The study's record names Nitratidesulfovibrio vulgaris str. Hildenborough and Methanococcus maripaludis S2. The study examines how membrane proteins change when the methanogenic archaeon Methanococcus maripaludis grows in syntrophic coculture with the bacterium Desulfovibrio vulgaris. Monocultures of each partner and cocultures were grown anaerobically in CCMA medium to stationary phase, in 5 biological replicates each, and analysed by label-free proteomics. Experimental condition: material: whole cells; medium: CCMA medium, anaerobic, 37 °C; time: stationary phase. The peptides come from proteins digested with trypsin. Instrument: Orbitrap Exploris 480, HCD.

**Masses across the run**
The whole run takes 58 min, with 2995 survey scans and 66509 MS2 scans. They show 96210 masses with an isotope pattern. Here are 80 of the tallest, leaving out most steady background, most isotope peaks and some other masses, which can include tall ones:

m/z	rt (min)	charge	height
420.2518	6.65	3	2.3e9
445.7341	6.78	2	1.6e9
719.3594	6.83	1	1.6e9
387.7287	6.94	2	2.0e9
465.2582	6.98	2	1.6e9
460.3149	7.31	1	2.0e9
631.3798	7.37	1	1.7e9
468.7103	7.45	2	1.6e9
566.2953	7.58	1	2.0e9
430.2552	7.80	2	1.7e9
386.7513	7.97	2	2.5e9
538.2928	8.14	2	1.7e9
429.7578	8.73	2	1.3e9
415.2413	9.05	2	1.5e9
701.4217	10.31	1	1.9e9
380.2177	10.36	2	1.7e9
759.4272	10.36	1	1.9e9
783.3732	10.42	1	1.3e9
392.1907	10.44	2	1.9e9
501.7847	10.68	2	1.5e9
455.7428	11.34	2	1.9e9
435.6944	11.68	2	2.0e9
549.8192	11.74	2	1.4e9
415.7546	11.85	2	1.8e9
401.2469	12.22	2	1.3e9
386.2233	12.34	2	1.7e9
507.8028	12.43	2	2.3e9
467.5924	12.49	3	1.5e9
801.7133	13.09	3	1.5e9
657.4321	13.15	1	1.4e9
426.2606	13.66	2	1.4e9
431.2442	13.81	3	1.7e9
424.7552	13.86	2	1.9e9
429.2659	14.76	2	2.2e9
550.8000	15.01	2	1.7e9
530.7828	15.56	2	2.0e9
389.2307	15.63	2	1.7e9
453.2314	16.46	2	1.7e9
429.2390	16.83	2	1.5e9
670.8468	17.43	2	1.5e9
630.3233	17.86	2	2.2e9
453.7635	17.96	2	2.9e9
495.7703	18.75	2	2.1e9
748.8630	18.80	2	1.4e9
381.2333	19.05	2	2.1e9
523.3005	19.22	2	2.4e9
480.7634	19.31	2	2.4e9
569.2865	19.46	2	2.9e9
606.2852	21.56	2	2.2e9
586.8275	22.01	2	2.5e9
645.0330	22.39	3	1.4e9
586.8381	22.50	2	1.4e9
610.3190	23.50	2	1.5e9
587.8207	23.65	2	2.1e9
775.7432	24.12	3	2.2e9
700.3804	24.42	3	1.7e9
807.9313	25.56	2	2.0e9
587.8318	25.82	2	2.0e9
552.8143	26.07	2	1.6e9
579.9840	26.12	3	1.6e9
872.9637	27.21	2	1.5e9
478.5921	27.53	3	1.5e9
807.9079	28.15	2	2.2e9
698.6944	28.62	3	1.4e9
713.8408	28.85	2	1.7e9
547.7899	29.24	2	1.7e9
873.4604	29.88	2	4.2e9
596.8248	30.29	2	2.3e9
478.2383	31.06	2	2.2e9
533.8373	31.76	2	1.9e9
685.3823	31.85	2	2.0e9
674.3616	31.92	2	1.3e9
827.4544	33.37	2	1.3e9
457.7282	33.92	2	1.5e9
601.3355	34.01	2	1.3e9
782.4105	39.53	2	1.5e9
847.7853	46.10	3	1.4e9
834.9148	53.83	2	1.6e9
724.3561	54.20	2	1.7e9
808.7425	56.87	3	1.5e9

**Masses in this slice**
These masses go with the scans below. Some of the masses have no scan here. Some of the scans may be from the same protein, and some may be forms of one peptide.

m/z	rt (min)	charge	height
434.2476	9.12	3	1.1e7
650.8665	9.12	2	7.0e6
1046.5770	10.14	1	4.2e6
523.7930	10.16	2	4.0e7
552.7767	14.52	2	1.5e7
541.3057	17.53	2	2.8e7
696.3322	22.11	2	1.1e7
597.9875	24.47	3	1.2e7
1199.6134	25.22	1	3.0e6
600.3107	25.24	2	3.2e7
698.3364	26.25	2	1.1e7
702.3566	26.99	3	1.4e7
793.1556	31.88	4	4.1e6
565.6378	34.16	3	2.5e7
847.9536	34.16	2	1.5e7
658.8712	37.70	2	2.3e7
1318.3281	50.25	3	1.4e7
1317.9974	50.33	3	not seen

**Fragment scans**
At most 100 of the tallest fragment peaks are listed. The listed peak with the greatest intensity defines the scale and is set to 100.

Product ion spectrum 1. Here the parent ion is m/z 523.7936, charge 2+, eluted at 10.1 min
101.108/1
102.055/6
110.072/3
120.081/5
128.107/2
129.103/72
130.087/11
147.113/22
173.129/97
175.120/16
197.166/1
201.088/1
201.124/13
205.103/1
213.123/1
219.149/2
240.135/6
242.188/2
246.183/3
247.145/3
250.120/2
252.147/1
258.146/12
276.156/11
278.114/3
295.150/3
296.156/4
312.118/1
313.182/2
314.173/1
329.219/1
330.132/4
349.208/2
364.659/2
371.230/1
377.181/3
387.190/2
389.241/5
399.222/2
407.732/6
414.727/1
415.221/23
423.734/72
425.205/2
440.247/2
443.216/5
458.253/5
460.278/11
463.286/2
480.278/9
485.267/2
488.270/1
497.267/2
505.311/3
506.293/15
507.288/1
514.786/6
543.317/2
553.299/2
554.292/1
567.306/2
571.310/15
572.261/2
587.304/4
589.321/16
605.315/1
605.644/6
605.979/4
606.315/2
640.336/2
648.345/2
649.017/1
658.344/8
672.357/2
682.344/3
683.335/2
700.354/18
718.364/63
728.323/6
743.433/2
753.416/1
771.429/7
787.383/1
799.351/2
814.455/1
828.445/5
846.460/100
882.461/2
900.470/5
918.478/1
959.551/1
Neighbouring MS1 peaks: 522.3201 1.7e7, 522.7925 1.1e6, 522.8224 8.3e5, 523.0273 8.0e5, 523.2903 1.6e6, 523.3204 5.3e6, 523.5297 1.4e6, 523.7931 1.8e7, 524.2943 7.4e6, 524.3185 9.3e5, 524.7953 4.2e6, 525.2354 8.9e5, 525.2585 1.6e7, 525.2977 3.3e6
Candidate sequences:
  SIKEEALEK	0.99
Annotation:
  101.108 Imm-K
  102.055 Imm-E
  129.103 y1-H2O+
  130.087 y1-NH3+
  147.113 y1+
  173.129 a2+
  201.088 internal EA
  201.124 b2+
  242.188 internal IK
  258.146 y2-H2O+
  276.156 y2+
  312.118 internal EEA-H2O
  314.173 internal EAL
  329.219 b3+
  330.132 internal EEA
  371.230 y3-H2O+
  387.190 internal KEE
  389.241 y3+
  414.727 y7-H2O++
  415.221 y7-NH3++
  423.734 y7++
  443.216 internal EEAL
  460.278 y4+
  480.278 y8++
  514.786 precursor-H2O++
  571.310 y5-H2O+
  587.304 b5+
  589.321 y5+
  640.336 b6-H2O+
  658.344 b6+
  700.354 y6-H2O+
  718.364 y6+
  743.433 a7+
  753.416 b7-H2O+
  771.429 b7+
  828.445 y7-H2O+
  846.460 y7+
  882.461 b8-H2O+
  900.470 b8+
  959.551 y8+

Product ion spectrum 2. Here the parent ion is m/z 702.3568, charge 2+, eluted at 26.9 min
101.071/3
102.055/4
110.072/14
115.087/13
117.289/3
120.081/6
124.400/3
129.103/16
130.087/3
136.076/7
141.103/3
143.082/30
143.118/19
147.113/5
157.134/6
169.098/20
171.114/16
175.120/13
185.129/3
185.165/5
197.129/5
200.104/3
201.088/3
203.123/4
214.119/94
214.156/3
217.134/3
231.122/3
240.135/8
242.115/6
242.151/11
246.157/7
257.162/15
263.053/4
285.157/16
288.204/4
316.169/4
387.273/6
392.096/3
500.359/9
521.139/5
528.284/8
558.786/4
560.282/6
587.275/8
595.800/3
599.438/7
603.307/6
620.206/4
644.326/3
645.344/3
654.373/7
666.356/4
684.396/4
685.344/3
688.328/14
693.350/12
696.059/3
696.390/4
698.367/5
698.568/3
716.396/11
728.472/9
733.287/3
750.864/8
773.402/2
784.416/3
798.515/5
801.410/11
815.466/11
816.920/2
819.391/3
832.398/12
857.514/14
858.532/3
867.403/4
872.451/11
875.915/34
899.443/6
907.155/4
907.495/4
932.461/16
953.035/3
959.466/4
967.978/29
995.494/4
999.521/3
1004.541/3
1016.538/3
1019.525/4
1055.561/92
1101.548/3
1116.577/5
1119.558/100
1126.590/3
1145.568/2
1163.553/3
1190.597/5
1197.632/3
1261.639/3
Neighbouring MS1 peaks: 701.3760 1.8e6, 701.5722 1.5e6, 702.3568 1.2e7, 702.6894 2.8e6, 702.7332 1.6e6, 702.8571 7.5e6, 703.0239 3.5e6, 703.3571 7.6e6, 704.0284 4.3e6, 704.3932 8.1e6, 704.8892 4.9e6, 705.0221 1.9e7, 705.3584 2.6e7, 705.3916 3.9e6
Candidate sequences:
  AESPFAITPEDAR	0.90
Annotation:
  102.055 Imm-E
  120.081 Imm-F
  175.120 y1+
  201.088 b2+
  246.157 y2+
  558.786 y10++
  587.275 y5+
  688.328 y6+
  693.350 precursor-H2O++
  801.410 y7+
  872.451 y8+
  1019.525 y9+
  1116.577 y10+

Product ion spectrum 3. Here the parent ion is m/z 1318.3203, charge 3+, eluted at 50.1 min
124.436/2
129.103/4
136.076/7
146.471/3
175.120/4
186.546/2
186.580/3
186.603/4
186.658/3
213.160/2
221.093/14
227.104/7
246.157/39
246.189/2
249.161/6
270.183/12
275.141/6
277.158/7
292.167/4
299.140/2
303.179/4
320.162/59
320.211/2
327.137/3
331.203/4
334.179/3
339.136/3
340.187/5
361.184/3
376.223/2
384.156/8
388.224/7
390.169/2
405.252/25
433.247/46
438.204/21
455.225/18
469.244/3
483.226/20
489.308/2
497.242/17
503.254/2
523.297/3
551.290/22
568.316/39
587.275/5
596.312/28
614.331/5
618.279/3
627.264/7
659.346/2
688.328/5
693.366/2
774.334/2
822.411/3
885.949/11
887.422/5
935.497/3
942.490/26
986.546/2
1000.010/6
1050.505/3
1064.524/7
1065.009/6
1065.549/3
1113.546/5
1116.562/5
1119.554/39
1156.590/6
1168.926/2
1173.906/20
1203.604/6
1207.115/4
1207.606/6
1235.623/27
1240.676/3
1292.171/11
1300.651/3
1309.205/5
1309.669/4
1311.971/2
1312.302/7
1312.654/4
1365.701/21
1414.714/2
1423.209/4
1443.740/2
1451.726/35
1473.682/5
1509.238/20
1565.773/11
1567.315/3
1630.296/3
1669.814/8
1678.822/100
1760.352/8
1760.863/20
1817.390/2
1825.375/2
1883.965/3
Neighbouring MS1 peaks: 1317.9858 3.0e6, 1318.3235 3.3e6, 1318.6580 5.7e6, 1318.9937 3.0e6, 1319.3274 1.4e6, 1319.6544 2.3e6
Candidate sequences:
  YGVLYPELDGDFLGTAIEDLPNRAESPFAITPEDAR isolated at M+1	0.99
Annotation:
  136.076 Imm-Y
  175.120 y1+
  213.160 internal VL
  221.093 b2+
  227.104 internal PE
  246.157 y2+
  249.161 internal LY-CO
  270.183 internal GVL
  277.158 internal LY
  292.167 a3+
  320.162 b3+
  340.187 internal PEL
  361.184 y3+
  376.223 internal VLY
  390.169 internal YPE
  405.252 a4+
  433.247 b4+
  503.254 internal LYPE
  568.316 a5+
  587.275 y5+
  596.312 b5+
  627.264 internal PELDGD
  688.328 y6+
  693.366 b6+
  822.411 b7+
  885.949 y16++
  935.497 b8+
  942.490 y17++
  1000.010 y18++
  1050.505 b9+
  1064.524 y19++
  1116.562 y10+
  1156.590 y21++
  1203.604 y11+
  1207.115 y22++
  1207.606 y22++ iso1
  1235.623 y23++
  1292.171 y24++
  1311.971 precursor-H2O+++
  1312.302 precursor-NH3+++
  1365.701 y25++
  1414.714 y26-NH3++
  1423.209 y26++
  1451.726 y27++
  1509.238 y28++
  1565.773 y29++
  1630.296 y30++
  1669.814 y31-H2O++
  1678.822 y31++
  1760.352 y32++
  1760.863 y32++ iso1
  1883.965 y17+

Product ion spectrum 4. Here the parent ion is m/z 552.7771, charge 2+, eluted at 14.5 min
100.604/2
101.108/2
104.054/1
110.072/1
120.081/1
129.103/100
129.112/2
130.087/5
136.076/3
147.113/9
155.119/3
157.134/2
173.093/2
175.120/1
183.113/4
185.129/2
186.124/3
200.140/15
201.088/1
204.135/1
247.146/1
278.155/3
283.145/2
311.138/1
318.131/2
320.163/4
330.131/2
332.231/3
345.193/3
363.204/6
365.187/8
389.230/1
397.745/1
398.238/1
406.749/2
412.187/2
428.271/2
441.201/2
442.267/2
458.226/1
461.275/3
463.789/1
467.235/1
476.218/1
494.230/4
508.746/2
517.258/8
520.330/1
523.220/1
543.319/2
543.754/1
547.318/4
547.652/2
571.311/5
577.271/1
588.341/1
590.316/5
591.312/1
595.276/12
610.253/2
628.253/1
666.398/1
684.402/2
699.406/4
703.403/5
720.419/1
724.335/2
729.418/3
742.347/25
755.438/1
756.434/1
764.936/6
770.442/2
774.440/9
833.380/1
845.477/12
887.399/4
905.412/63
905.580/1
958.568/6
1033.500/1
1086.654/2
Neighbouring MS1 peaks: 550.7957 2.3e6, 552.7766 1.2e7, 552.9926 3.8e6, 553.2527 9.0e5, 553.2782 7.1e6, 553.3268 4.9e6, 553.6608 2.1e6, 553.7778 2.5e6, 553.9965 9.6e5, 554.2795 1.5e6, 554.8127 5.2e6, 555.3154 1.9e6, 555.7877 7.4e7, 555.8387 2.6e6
Candidate sequences:
  AKYFTESMK	0.99
Annotation:
  101.108 Imm-K
  104.054 Imm-M
  120.081 Imm-F
  129.103 y1-H2O+
  130.087 y1-NH3+
  136.076 Imm-Y
  147.113 y1+
  183.113 b2-NH3+
  200.140 b2+
  278.155 y2+
  318.131 internal TES
  345.193 b3-H2O+
  363.204 b3+
  365.187 y3+
  412.187 internal YFT
  476.218 y4-H2O+
  494.230 y4+
  508.746 y8-NH3++
  517.258 y8++
  577.271 y5-H2O+
  595.276 y5+
  724.335 y6-H2O+
  742.347 y6+
  887.399 y7-H2O+
  905.412 y7+
  1033.500 y8+
Probable co-eluting peptide: KAEEIKLAAIEEGKK, 3+, precursor 552.99. Ions: y3+ 332.231, b4+ 458.226, y4+ 461.275, b5+ 571.311, y5+ 590.316, b6+ 699.406, y6+ 703.403, y7+ 774.440, y8+ 845.477, y9+ 958.568, y10+ 1086.654

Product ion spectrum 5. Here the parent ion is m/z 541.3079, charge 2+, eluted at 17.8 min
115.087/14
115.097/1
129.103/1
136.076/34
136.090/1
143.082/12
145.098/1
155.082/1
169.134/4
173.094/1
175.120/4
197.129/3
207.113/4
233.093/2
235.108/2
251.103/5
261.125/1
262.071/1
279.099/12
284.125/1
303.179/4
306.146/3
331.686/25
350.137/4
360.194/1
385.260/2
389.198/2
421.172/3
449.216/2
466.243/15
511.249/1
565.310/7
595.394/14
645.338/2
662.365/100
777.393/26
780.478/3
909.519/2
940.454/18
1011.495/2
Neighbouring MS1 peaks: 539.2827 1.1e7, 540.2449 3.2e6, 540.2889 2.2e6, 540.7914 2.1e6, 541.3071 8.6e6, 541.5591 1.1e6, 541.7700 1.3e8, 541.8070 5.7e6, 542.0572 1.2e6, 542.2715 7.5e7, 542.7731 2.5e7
Candidate sequences:
  ATEGQPLPLR	0.99
Annotation:
  145.098 a2+
  155.082 b2-H2O+
  173.094 b2+
  175.120 y1+
  284.125 b3-H2O+
  385.260 y3+
  595.394 y5+
  777.393 b8-NH3+
  780.478 y7+
  909.519 y8+

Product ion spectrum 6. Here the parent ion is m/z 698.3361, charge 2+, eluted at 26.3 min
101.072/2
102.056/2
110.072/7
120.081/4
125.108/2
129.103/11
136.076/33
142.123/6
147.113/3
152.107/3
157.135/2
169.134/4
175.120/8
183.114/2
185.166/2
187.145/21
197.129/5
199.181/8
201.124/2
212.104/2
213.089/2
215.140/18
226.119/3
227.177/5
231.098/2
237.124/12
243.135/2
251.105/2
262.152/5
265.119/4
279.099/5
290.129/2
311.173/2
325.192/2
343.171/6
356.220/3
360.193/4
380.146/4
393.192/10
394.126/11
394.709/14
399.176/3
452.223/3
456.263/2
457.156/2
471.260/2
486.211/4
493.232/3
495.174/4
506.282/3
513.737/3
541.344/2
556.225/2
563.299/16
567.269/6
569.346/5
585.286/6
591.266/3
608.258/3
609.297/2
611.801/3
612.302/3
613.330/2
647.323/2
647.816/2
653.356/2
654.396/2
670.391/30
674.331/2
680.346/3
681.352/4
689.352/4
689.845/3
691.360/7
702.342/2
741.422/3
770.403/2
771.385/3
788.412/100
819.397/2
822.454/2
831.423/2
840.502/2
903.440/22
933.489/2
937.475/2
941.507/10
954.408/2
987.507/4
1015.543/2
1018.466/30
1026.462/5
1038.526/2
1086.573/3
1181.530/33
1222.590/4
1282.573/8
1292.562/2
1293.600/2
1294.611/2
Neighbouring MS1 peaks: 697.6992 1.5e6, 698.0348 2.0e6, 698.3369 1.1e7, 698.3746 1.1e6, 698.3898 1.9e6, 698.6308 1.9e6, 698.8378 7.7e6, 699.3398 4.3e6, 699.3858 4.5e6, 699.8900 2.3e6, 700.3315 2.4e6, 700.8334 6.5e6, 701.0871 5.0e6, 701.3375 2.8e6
Candidate sequences:
  LTYDDPQGLMSR	0.99
Annotation:
  101.072 Imm-Q
  136.076 Imm-Y
  175.120 y1+
  187.145 a2+
  197.129 b2-H2O+
  213.089 internal DP
  215.140 b2+
  226.119 internal PQ
  237.124 internal TY-CO
  251.105 internal YD-CO
  262.152 y2+
  265.119 internal TY
  279.099 internal YD
  360.193 b3-H2O+
  380.146 internal TYD
  393.192 y3+
  394.126 internal YDD
  394.709 y7++
  452.223 y8++
  493.232 b4+
  495.174 internal TYDD
  506.282 y4+
  563.299 y5+
  591.266 y10++
  608.258 b5+
  674.331 y6-NH3+
  691.360 y6+
  770.403 y7-H2O+
  771.385 y7-NH3+
  788.412 y7+
  903.440 y8+
  1018.466 y9+
  1181.530 y10+
  1282.573 y11+

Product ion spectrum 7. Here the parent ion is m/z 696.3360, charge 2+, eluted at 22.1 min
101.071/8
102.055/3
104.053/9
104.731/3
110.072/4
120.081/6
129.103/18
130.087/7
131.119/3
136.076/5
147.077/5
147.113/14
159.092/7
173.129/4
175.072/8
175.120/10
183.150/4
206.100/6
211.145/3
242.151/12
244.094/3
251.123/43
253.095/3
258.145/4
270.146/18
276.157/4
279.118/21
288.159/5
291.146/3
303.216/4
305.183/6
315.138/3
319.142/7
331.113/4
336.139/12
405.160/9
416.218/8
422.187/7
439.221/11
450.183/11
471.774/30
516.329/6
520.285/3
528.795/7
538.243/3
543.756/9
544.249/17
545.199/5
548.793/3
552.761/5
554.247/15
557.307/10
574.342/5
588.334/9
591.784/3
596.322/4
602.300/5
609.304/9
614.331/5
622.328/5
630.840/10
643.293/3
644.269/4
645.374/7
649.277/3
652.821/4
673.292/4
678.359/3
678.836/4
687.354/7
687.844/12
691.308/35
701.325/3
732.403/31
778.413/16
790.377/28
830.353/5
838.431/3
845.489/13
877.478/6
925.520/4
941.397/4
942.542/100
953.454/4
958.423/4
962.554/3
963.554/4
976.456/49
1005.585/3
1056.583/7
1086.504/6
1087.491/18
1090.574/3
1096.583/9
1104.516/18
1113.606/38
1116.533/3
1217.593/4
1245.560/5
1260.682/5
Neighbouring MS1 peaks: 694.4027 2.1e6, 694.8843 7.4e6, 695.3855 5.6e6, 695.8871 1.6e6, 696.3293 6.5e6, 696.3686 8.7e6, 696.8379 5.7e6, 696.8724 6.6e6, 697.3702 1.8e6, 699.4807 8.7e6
Candidate sequences:
  SSIQWVHDYEK	0.99
Annotation:
  101.071 Imm-Q
  102.055 Imm-E
  110.072 Imm-H
  129.103 y1-H2O+
  130.087 y1-NH3+
  136.076 Imm-Y
  147.077 a2+
  147.113 y1+
  159.092 Imm-W
  175.072 b2+
  258.145 y2-H2O+
  270.146 b3-H2O+
  276.157 y2+
  288.159 b3+
  416.218 b4+
  439.221 y3+
  538.243 internal WVHD
  543.756 y8-H2O++
  544.249 y8-NH3++
  545.199 internal HDYE
  552.761 y8++
  554.247 y4+
  602.300 b5+
  609.304 y9++
  652.821 y10++
  673.292 y5-H2O+
  691.308 y5+
  790.377 y6+
  838.431 b7+
  953.454 b8+
  976.456 y7+
  1086.504 y8-H2O+
  1087.491 y8-NH3+
  1104.516 y8+
  1217.593 y9+
  1245.560 b10+
Probable co-eluting peptide: MFGNPLSENVKR, 2+, precursor 696.36. Ions: y1+ 175.120, b2+ 279.118, y2+ 303.216, b3+ 336.139, b4+ 450.183, y4+ 516.329, y5+ 645.374, y6+ 732.403, y7+ 845.489, y8+ 942.542, y9+ 1056.583, y10+ 1113.606, y11+ 1260.682

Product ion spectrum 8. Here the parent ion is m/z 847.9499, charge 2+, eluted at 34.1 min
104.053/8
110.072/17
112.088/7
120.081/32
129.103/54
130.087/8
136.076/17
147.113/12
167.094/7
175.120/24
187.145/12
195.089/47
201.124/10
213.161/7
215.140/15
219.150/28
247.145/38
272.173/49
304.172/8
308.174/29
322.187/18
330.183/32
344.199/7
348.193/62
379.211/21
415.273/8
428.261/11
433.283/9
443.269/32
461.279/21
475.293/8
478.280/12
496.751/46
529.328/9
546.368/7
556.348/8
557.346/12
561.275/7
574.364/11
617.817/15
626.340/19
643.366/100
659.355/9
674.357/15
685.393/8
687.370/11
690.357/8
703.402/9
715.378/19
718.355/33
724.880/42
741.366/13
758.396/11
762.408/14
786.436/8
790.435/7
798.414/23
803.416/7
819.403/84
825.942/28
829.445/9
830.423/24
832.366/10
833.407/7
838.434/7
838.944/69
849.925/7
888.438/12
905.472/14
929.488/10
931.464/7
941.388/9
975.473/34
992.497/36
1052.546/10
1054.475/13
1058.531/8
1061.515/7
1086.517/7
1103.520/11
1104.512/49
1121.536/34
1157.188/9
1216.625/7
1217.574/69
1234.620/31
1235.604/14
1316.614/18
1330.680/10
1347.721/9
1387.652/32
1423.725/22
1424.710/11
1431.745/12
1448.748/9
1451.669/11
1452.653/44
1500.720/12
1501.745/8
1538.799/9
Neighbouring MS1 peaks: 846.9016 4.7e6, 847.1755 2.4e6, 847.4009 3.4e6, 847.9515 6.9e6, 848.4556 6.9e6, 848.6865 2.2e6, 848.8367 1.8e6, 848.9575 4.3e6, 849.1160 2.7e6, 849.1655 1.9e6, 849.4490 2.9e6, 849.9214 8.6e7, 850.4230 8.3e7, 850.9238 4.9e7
Candidate sequences:
  VFTILESFDNTRPR	0.99
Annotation:
  112.088 Imm-R-NH3
  120.081 Imm-F
  175.120 y1+
  187.145 internal TI-CO
  215.140 internal TI
  219.150 a2+
  247.145 b2+
  272.173 y2+
  330.183 b3-H2O+
  348.193 b3+
  433.283 a4+
  443.269 b4-H2O+
  461.279 b4+
  475.293 internal FTIL
  496.751 y8++
  529.328 y4+
  546.368 a5+
  556.348 b5-H2O+
  561.275 y9++
  574.364 b5+
  617.817 y10++
  626.340 y5-NH3+
  643.366 y5+
  674.357 y11++
  685.393 b6-H2O+
  703.402 b6+
  724.880 y12++
  741.366 y6-NH3+
  758.396 y6+
  790.435 b7+
  798.414 y13++
  838.944 precursor-H2O++
  888.438 y7-NH3+
  905.472 y7+
  975.473 y8-NH3+
  992.497 y8+
  1052.546 b9+
  1103.520 y9-H2O+
  1104.512 y9-NH3+
  1121.536 y9+
  1216.625 y10-H2O+
  1234.620 y10+
  1330.680 y11-NH3+
  1347.721 y11+
  1423.725 b12+
  1431.745 y12-NH3+
  1448.748 y12+

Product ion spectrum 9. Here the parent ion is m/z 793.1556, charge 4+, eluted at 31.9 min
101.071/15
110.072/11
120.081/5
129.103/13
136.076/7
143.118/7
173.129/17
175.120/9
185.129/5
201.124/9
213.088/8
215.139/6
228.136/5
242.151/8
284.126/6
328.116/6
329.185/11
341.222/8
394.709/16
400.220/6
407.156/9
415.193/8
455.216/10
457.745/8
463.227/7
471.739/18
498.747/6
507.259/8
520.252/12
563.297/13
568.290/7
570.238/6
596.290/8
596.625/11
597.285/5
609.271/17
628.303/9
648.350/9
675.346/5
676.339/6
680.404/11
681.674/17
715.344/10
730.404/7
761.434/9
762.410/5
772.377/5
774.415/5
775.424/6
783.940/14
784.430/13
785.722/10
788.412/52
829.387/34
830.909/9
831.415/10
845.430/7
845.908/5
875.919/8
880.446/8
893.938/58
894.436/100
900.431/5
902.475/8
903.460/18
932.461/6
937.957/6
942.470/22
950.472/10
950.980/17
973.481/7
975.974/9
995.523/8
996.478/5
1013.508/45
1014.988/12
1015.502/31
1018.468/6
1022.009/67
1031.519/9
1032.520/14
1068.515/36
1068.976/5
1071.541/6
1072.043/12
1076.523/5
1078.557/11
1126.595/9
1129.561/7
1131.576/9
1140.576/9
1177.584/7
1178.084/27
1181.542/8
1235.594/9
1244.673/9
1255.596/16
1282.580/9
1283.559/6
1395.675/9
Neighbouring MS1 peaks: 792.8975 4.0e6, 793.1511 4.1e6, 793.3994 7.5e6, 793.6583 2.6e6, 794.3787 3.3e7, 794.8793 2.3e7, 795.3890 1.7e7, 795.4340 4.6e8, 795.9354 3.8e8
Candidate sequences:
  TYHEALNLALPADVHKLTYDDPQGLMSR isolated at M+1	0.99
Annotation:
  101.071 Imm-Q
  110.072 Imm-H
  136.076 Imm-Y
  175.120 y1+
  284.126 internal PAD
  328.116 internal DDP
  341.222 internal LNL
  394.709 y7++
  415.193 b7++
  463.227 b8-NH3++
  471.739 b8++
  498.747 b9-NH3++
  507.259 b9++
  520.252 internal PADVH
  563.297 y5+
  648.350 internal PADVHK
  681.674 y18+++
  715.344 b6+
  788.412 y7+
  829.387 b7+
  830.909 y14++
  831.415 y14++ iso1
  880.446 y15++
  937.957 y16++
  942.470 b8+
  973.481 y17++
  996.478 b9-NH3+
  1013.508 b9+
  1018.468 y9+
  1022.009 y18++
  1078.557 y19++
  1126.595 b10+
  1282.580 y11+
  1395.675 y12+

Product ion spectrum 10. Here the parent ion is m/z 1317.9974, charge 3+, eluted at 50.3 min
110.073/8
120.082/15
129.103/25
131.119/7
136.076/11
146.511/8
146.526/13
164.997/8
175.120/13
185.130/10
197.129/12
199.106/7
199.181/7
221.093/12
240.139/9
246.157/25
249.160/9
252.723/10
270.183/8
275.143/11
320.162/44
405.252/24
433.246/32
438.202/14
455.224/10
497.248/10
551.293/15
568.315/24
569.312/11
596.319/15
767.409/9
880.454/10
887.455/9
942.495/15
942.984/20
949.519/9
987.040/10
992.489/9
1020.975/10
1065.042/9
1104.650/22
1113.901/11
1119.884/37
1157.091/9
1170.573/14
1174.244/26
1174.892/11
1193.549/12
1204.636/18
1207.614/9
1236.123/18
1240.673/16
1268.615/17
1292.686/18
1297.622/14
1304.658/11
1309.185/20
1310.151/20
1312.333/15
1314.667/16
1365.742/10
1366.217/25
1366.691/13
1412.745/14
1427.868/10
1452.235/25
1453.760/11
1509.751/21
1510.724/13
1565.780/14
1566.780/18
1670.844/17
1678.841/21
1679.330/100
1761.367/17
Candidate sequences:
  YGVLYPELDGDFLGTAIEDLPNRAESPFAITPEDAR	0.60
Annotation:
  120.082 Imm-F
  136.076 Imm-Y
  175.120 y1+
  221.093 b2+
  246.157 y2+
  320.162 b3+
  405.252 a4+
  433.246 b4+
  942.495 y17++
  1565.780 y29++
  1678.841 y31++

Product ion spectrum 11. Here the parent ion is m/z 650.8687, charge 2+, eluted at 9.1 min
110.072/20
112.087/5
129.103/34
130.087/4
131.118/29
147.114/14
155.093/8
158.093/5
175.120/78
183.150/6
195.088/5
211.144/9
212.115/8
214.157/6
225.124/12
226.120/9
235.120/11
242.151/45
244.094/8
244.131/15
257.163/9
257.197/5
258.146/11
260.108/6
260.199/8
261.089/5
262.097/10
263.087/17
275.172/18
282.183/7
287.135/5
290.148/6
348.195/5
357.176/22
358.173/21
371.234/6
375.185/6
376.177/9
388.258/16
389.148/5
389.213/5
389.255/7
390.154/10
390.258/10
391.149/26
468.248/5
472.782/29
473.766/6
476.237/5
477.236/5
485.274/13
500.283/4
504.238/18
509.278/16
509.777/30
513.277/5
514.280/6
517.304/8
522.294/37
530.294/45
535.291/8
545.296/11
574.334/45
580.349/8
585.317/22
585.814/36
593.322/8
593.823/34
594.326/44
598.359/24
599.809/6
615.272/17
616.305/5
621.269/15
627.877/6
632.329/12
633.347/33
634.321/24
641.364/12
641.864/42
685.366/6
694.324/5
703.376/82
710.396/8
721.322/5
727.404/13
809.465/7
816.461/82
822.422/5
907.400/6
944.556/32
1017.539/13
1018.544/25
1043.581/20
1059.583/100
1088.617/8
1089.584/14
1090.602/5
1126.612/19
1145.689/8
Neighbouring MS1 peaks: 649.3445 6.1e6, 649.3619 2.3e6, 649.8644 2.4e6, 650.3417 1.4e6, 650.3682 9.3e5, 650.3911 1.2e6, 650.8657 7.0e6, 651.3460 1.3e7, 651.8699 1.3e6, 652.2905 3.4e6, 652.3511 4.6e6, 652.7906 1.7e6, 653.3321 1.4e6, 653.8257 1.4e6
Candidate sequences:
  LQDKIEGKVDR	0.99
Annotation:
  112.087 Imm-R-NH3
  158.093 y1-NH3+
  175.120 y1+
  214.157 a2+
  225.124 b2-NH3+
  242.151 b2+
  244.094 internal QD
  244.131 internal DK
  290.148 y2+
  357.176 b3+
  389.213 y3+
  468.248 b4-NH3+
  472.782 y8++
  485.274 b4+
  500.283 y4-NH3+
  530.294 y9++
  574.334 y5+
  580.349 b5-H2O+
  585.317 y10-H2O++
  585.814 y10-NH3++
  594.326 y10++
  598.359 b5+
  641.864 precursor-H2O++
  685.366 y6-H2O+
  703.376 y6+
  727.404 b6+
  816.461 y7+
  944.556 y8+
  1059.583 y9+
  1126.612 b10+

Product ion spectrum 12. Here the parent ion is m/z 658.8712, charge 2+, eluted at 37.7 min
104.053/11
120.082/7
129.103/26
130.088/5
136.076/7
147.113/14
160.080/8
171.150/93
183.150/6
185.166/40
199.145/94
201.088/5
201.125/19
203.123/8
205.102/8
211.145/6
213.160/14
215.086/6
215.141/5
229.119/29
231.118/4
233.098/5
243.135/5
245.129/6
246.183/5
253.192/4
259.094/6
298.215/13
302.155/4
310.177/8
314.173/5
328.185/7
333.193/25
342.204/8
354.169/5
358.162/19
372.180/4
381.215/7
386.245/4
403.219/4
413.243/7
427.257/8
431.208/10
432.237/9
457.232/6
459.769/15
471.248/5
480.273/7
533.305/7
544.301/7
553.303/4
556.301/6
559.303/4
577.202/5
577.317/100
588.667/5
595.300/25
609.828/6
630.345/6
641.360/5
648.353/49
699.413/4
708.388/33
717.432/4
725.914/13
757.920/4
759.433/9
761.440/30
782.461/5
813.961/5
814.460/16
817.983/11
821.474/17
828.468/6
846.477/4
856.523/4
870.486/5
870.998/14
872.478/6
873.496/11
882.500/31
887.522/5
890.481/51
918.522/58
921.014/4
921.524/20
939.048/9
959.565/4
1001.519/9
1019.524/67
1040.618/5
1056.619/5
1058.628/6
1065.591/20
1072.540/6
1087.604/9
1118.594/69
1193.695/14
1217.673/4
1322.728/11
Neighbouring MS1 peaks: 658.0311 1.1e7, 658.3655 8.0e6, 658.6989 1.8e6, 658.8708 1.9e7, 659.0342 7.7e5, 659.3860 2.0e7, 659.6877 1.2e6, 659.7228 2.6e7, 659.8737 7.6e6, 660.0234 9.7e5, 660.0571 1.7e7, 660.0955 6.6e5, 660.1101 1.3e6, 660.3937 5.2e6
Candidate sequences:
  VVVEEIAPFWK	0.99
Annotation:
  120.082 Imm-F
  129.103 y1-H2O+
  130.088 y1-NH3+
  147.113 y1+
  171.150 a2+
  199.145 b2+
  201.125 internal VE-CO
  215.141 internal EI-CO
  229.119 internal VE
  243.135 internal EI
  245.129 internal PF
  259.094 internal EE
  298.215 b3+
  314.173 internal EIA
  333.193 y2+
  354.169 internal EEI-H2O
  358.162 internal VEE
  372.180 internal EEI
  427.257 b4+
  431.208 internal PFW
  457.232 internal VVEE
  471.248 internal VEEI
  556.301 b5+
  559.303 y4-H2O+
  577.317 y4+
  648.353 y5+
  761.440 y6+
  872.478 y7-H2O+
  890.481 y7+
  1001.519 y8-H2O+
  1019.524 y8+
  1118.594 y9+
  1217.673 y10+
Probable co-eluting peptide: VIEAIKEKFPLLYWAR, 3+, precursor 659.39. Ions: b2+ 213.160, b3+ 342.204, b4+ 413.243, y3+ 432.237, y4+ 595.300, y5+ 708.388, y6+ 821.474, y7+ 918.522, b9+ 1058.628, y8+ 1065.591, y9+ 1193.695, y10+ 1322.728

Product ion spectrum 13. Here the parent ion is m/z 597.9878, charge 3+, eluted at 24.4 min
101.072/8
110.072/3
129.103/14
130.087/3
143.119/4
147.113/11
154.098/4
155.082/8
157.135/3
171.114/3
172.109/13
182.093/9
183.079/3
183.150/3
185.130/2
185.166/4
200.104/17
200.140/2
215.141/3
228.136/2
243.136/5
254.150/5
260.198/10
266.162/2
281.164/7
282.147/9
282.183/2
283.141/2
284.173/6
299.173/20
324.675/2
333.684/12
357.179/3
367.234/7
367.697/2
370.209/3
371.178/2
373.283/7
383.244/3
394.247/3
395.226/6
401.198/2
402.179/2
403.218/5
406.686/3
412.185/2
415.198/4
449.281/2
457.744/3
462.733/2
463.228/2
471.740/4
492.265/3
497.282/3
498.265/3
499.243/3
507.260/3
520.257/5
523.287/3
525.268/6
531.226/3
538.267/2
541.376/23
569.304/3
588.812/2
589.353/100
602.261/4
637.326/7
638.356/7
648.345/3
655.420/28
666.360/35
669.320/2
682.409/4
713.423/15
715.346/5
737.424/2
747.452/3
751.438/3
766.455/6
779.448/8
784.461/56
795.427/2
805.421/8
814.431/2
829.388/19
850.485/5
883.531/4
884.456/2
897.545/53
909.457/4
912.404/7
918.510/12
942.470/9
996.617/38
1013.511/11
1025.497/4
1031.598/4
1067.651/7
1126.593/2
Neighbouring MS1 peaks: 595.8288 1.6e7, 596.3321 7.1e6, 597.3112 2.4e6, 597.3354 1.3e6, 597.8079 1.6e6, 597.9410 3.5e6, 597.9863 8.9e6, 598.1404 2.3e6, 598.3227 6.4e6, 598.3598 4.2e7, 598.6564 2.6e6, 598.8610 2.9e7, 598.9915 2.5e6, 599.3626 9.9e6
Candidate sequences:
  TYHEALNLALPADVHK	0.99
Annotation:
  110.072 Imm-H
  129.103 y1-H2O+
  130.087 y1-NH3+
  147.113 y1+
  266.162 y2-H2O+
  282.183 internal ALP
  284.173 y2+
  324.675 y6-H2O++
  333.684 y6++
  383.244 y3+
  402.179 b3+
  406.686 b7-NH3++
  415.198 b7++
  462.733 b8-H2O++
  463.228 b8-NH3++
  471.740 b8++
  498.265 y4+
  507.260 b9++
  520.257 internal PADVH
  531.226 b4+
  569.304 y5+
  602.261 b5+
  648.345 y6-H2O+
  666.360 y6+
  715.346 b6+
  779.448 y7+
  829.388 b7+
  850.485 y8+
  942.470 b8+
  1013.511 b9+
  1126.593 b10+
Probable co-eluting peptide: QAVIENPALLK, 2+, precursor 598.36. Ions: b2+ 200.104, y2+ 260.198, b3+ 299.173, y3+ 373.283, y5+ 541.376, y6+ 655.420, y7+ 784.461, y8+ 897.545, y9+ 996.617, y10+ 1067.651

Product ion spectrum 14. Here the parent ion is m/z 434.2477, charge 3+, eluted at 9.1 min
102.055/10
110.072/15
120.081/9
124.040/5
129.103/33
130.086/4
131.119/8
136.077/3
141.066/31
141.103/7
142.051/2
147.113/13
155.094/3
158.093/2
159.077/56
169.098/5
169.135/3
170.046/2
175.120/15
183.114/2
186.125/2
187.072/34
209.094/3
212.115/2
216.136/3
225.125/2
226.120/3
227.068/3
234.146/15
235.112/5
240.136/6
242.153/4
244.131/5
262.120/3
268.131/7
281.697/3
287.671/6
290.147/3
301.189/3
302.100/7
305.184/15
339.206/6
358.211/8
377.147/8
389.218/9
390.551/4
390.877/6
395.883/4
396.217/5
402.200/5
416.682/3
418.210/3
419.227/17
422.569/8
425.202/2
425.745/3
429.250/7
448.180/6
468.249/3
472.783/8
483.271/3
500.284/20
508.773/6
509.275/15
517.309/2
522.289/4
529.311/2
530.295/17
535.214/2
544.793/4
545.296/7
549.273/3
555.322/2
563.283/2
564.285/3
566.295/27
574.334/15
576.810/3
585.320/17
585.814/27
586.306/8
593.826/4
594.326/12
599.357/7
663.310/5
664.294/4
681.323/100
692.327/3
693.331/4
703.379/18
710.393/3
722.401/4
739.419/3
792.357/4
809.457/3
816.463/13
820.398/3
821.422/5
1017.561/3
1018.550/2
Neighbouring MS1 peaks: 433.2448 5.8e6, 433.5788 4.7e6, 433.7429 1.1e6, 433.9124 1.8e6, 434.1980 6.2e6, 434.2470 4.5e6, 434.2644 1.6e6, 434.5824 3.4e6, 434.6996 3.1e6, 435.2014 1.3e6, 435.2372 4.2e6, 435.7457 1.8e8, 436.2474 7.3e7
Same neutral mass as scan 11, in a different charge state and at about the same time. Recurring here: scan 11's y2+, y3+, y5+, y6+, y7+, y8++, y9++ and y10++.
Candidate sequences:
  LQDKIEGKVDR	0.99
Annotation:
  102.055 Imm-E
  158.093 y1-NH3+
  175.120 y1+
  225.125 b2-NH3+
  242.153 b2+
  287.671 y5++
  290.147 y2+
  389.218 y3+
  468.249 b4-NH3+
  472.783 y8++
  500.284 y4-NH3+
  517.309 y4+
  530.295 y9++
  574.334 y5+
  585.320 y10-H2O++
  585.814 y10-NH3++
  594.326 y10++
  703.379 y6+
  816.463 y7+
Probable co-eluting peptide: GEDFNASK, 2+, precursor 434.20. Ions: y1+ 147.113, b2+ 187.072, y2+ 234.146, b3+ 302.100, y3+ 305.184, y4+ 419.227, y5+ 566.295, y6+ 681.323

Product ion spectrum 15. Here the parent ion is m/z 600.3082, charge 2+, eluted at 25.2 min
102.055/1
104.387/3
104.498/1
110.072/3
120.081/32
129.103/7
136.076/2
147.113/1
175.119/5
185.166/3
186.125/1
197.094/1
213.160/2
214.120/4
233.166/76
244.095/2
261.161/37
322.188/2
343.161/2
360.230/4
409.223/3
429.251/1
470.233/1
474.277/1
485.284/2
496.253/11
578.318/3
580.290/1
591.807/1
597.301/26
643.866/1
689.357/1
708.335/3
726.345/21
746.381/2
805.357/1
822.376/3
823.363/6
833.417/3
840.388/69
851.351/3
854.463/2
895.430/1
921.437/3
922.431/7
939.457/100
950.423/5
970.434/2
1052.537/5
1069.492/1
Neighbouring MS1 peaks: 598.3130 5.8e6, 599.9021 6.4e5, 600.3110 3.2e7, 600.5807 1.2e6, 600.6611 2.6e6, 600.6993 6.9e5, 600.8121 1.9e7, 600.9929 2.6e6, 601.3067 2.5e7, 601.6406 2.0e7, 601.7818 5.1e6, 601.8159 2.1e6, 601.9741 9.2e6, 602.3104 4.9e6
Candidate sequences:
  FIVNETSSFR	0.99
Annotation:
  102.055 Imm-E
  120.081 Imm-F
  175.119 y1+
  185.166 internal IV-CO
  186.125 internal VN-CO
  213.160 internal IV
  214.120 internal VN
  233.166 a2+
  244.095 internal NE
  261.161 b2+
  322.188 y2+
  343.161 internal VNE
  360.230 b3+
  409.223 y3+
  470.233 y8++
  474.277 b4+
  496.253 y4+
  597.301 y5+
  708.335 y6-H2O+
  726.345 y6+
  822.376 y7-H2O+
  823.363 y7-NH3+
  840.388 y7+
  921.437 y8-H2O+
  922.431 y8-NH3+
  939.457 y8+
  1052.537 y9+

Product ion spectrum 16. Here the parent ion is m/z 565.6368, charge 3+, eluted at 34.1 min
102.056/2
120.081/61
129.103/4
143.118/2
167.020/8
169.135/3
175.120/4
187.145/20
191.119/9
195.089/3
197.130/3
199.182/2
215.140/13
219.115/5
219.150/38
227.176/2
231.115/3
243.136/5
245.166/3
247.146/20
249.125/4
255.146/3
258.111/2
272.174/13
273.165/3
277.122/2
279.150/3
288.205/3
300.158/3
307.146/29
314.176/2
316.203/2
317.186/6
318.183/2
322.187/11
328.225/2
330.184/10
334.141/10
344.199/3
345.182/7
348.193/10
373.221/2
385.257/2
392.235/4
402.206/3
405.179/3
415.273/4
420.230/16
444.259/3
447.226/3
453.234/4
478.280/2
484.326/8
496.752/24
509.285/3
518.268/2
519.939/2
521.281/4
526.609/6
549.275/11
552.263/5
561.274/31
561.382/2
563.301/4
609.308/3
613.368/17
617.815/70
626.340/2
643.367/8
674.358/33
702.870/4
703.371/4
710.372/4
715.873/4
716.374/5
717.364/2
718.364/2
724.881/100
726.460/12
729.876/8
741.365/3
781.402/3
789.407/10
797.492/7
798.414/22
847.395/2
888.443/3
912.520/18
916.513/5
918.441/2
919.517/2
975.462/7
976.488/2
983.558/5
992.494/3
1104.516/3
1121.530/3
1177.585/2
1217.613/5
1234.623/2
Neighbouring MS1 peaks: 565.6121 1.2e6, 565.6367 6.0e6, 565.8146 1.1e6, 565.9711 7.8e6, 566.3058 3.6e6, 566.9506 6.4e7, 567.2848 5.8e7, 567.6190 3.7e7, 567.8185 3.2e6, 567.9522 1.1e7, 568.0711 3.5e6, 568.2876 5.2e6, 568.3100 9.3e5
The same neutral mass as scan 8, in a different charge state and at about the same time. Shared peaks include scan 8's y8++, y9+, y9++, y10+, y10++, y11++, y12++ and y13++.
Candidate sequences:
  VFTILESFDNTRPR	0.99
Annotation:
  102.056 Imm-E
  120.081 Imm-F
  175.120 y1+
  187.145 internal TI-CO
  197.130 internal TI-H2O
  199.182 internal IL-CO
  215.140 internal TI
  219.150 a2+
  227.176 internal IL
  231.115 internal FT-H2O
  243.136 internal LE
  247.146 b2+
  249.125 internal FT
  255.146 y2-NH3+
  272.174 y2+
  322.187 y5++
  328.225 internal TIL
  330.184 b3-H2O+
  348.193 b3+
  453.234 y7++
  496.752 y8++
  552.263 y9-H2O++
  561.274 y9++
  609.308 y10-NH3++
  617.815 y10++
  626.340 y5-NH3+
  643.367 y5+
  674.358 y11++
  715.873 y12-H2O++
  716.374 y12-NH3++
  724.881 y12++
  741.365 y6-NH3+
  789.407 y13-H2O++
  798.414 y13++
  888.443 y7-NH3+
  975.462 y8-NH3+
  992.494 y8+
  1104.516 y9-NH3+
  1121.530 y9+
  1234.623 y10+

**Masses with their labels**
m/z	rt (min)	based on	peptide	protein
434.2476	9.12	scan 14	LQDKIEGKVDR	iseG
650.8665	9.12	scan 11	LQDKIEGKVDR	iseG
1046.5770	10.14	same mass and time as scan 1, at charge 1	SIKEEALEK	iseG
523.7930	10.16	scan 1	SIKEEALEK	iseG
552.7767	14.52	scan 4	AKYFTESMK	iseG
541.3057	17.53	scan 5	ATEGQPLPLR	iseG
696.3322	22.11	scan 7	SSIQWVHDYEK	iseG
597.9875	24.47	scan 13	TYHEALNLALPADVHK	iseG
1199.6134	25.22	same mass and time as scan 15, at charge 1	FIVNETSSFR	iseG
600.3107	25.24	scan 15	FIVNETSSFR	iseG
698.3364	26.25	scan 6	LTYDDPQGLMSR	iseG
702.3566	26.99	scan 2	AESPFAITPEDAR	iseG
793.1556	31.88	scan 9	TYHEALNLALPADVHKLTYDDPQGLMSR isolated at M+1	iseG
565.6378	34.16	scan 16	VFTILESFDNTRPR	iseG
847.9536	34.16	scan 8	VFTILESFDNTRPR	iseG
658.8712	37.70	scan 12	VVVEEIAPFWK	iseG
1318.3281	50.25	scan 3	YGVLYPELDGDFLGTAIEDLPNRAESPFAITPEDAR isolated at M+1	iseG
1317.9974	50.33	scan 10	YGVLYPELDGDFLGTAIEDLPNRAESPFAITPEDAR (uncertain)	iseG, if the peptide is right

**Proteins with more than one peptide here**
- Scans 1, 2, 3, 4, 5, 6, 7, 8, 9, 11, 12, 13, 14, 15 and 16: 13 peptides of Isethionate sulfite-lyase (iseG, Q727N1, Nitratidesulfovibrio vulgaris). These scans cover residues 14-24, 32-45, 51-69, 101-147, 150-198 and 206-214 of its 828 residues. Scan 10 may belong here too.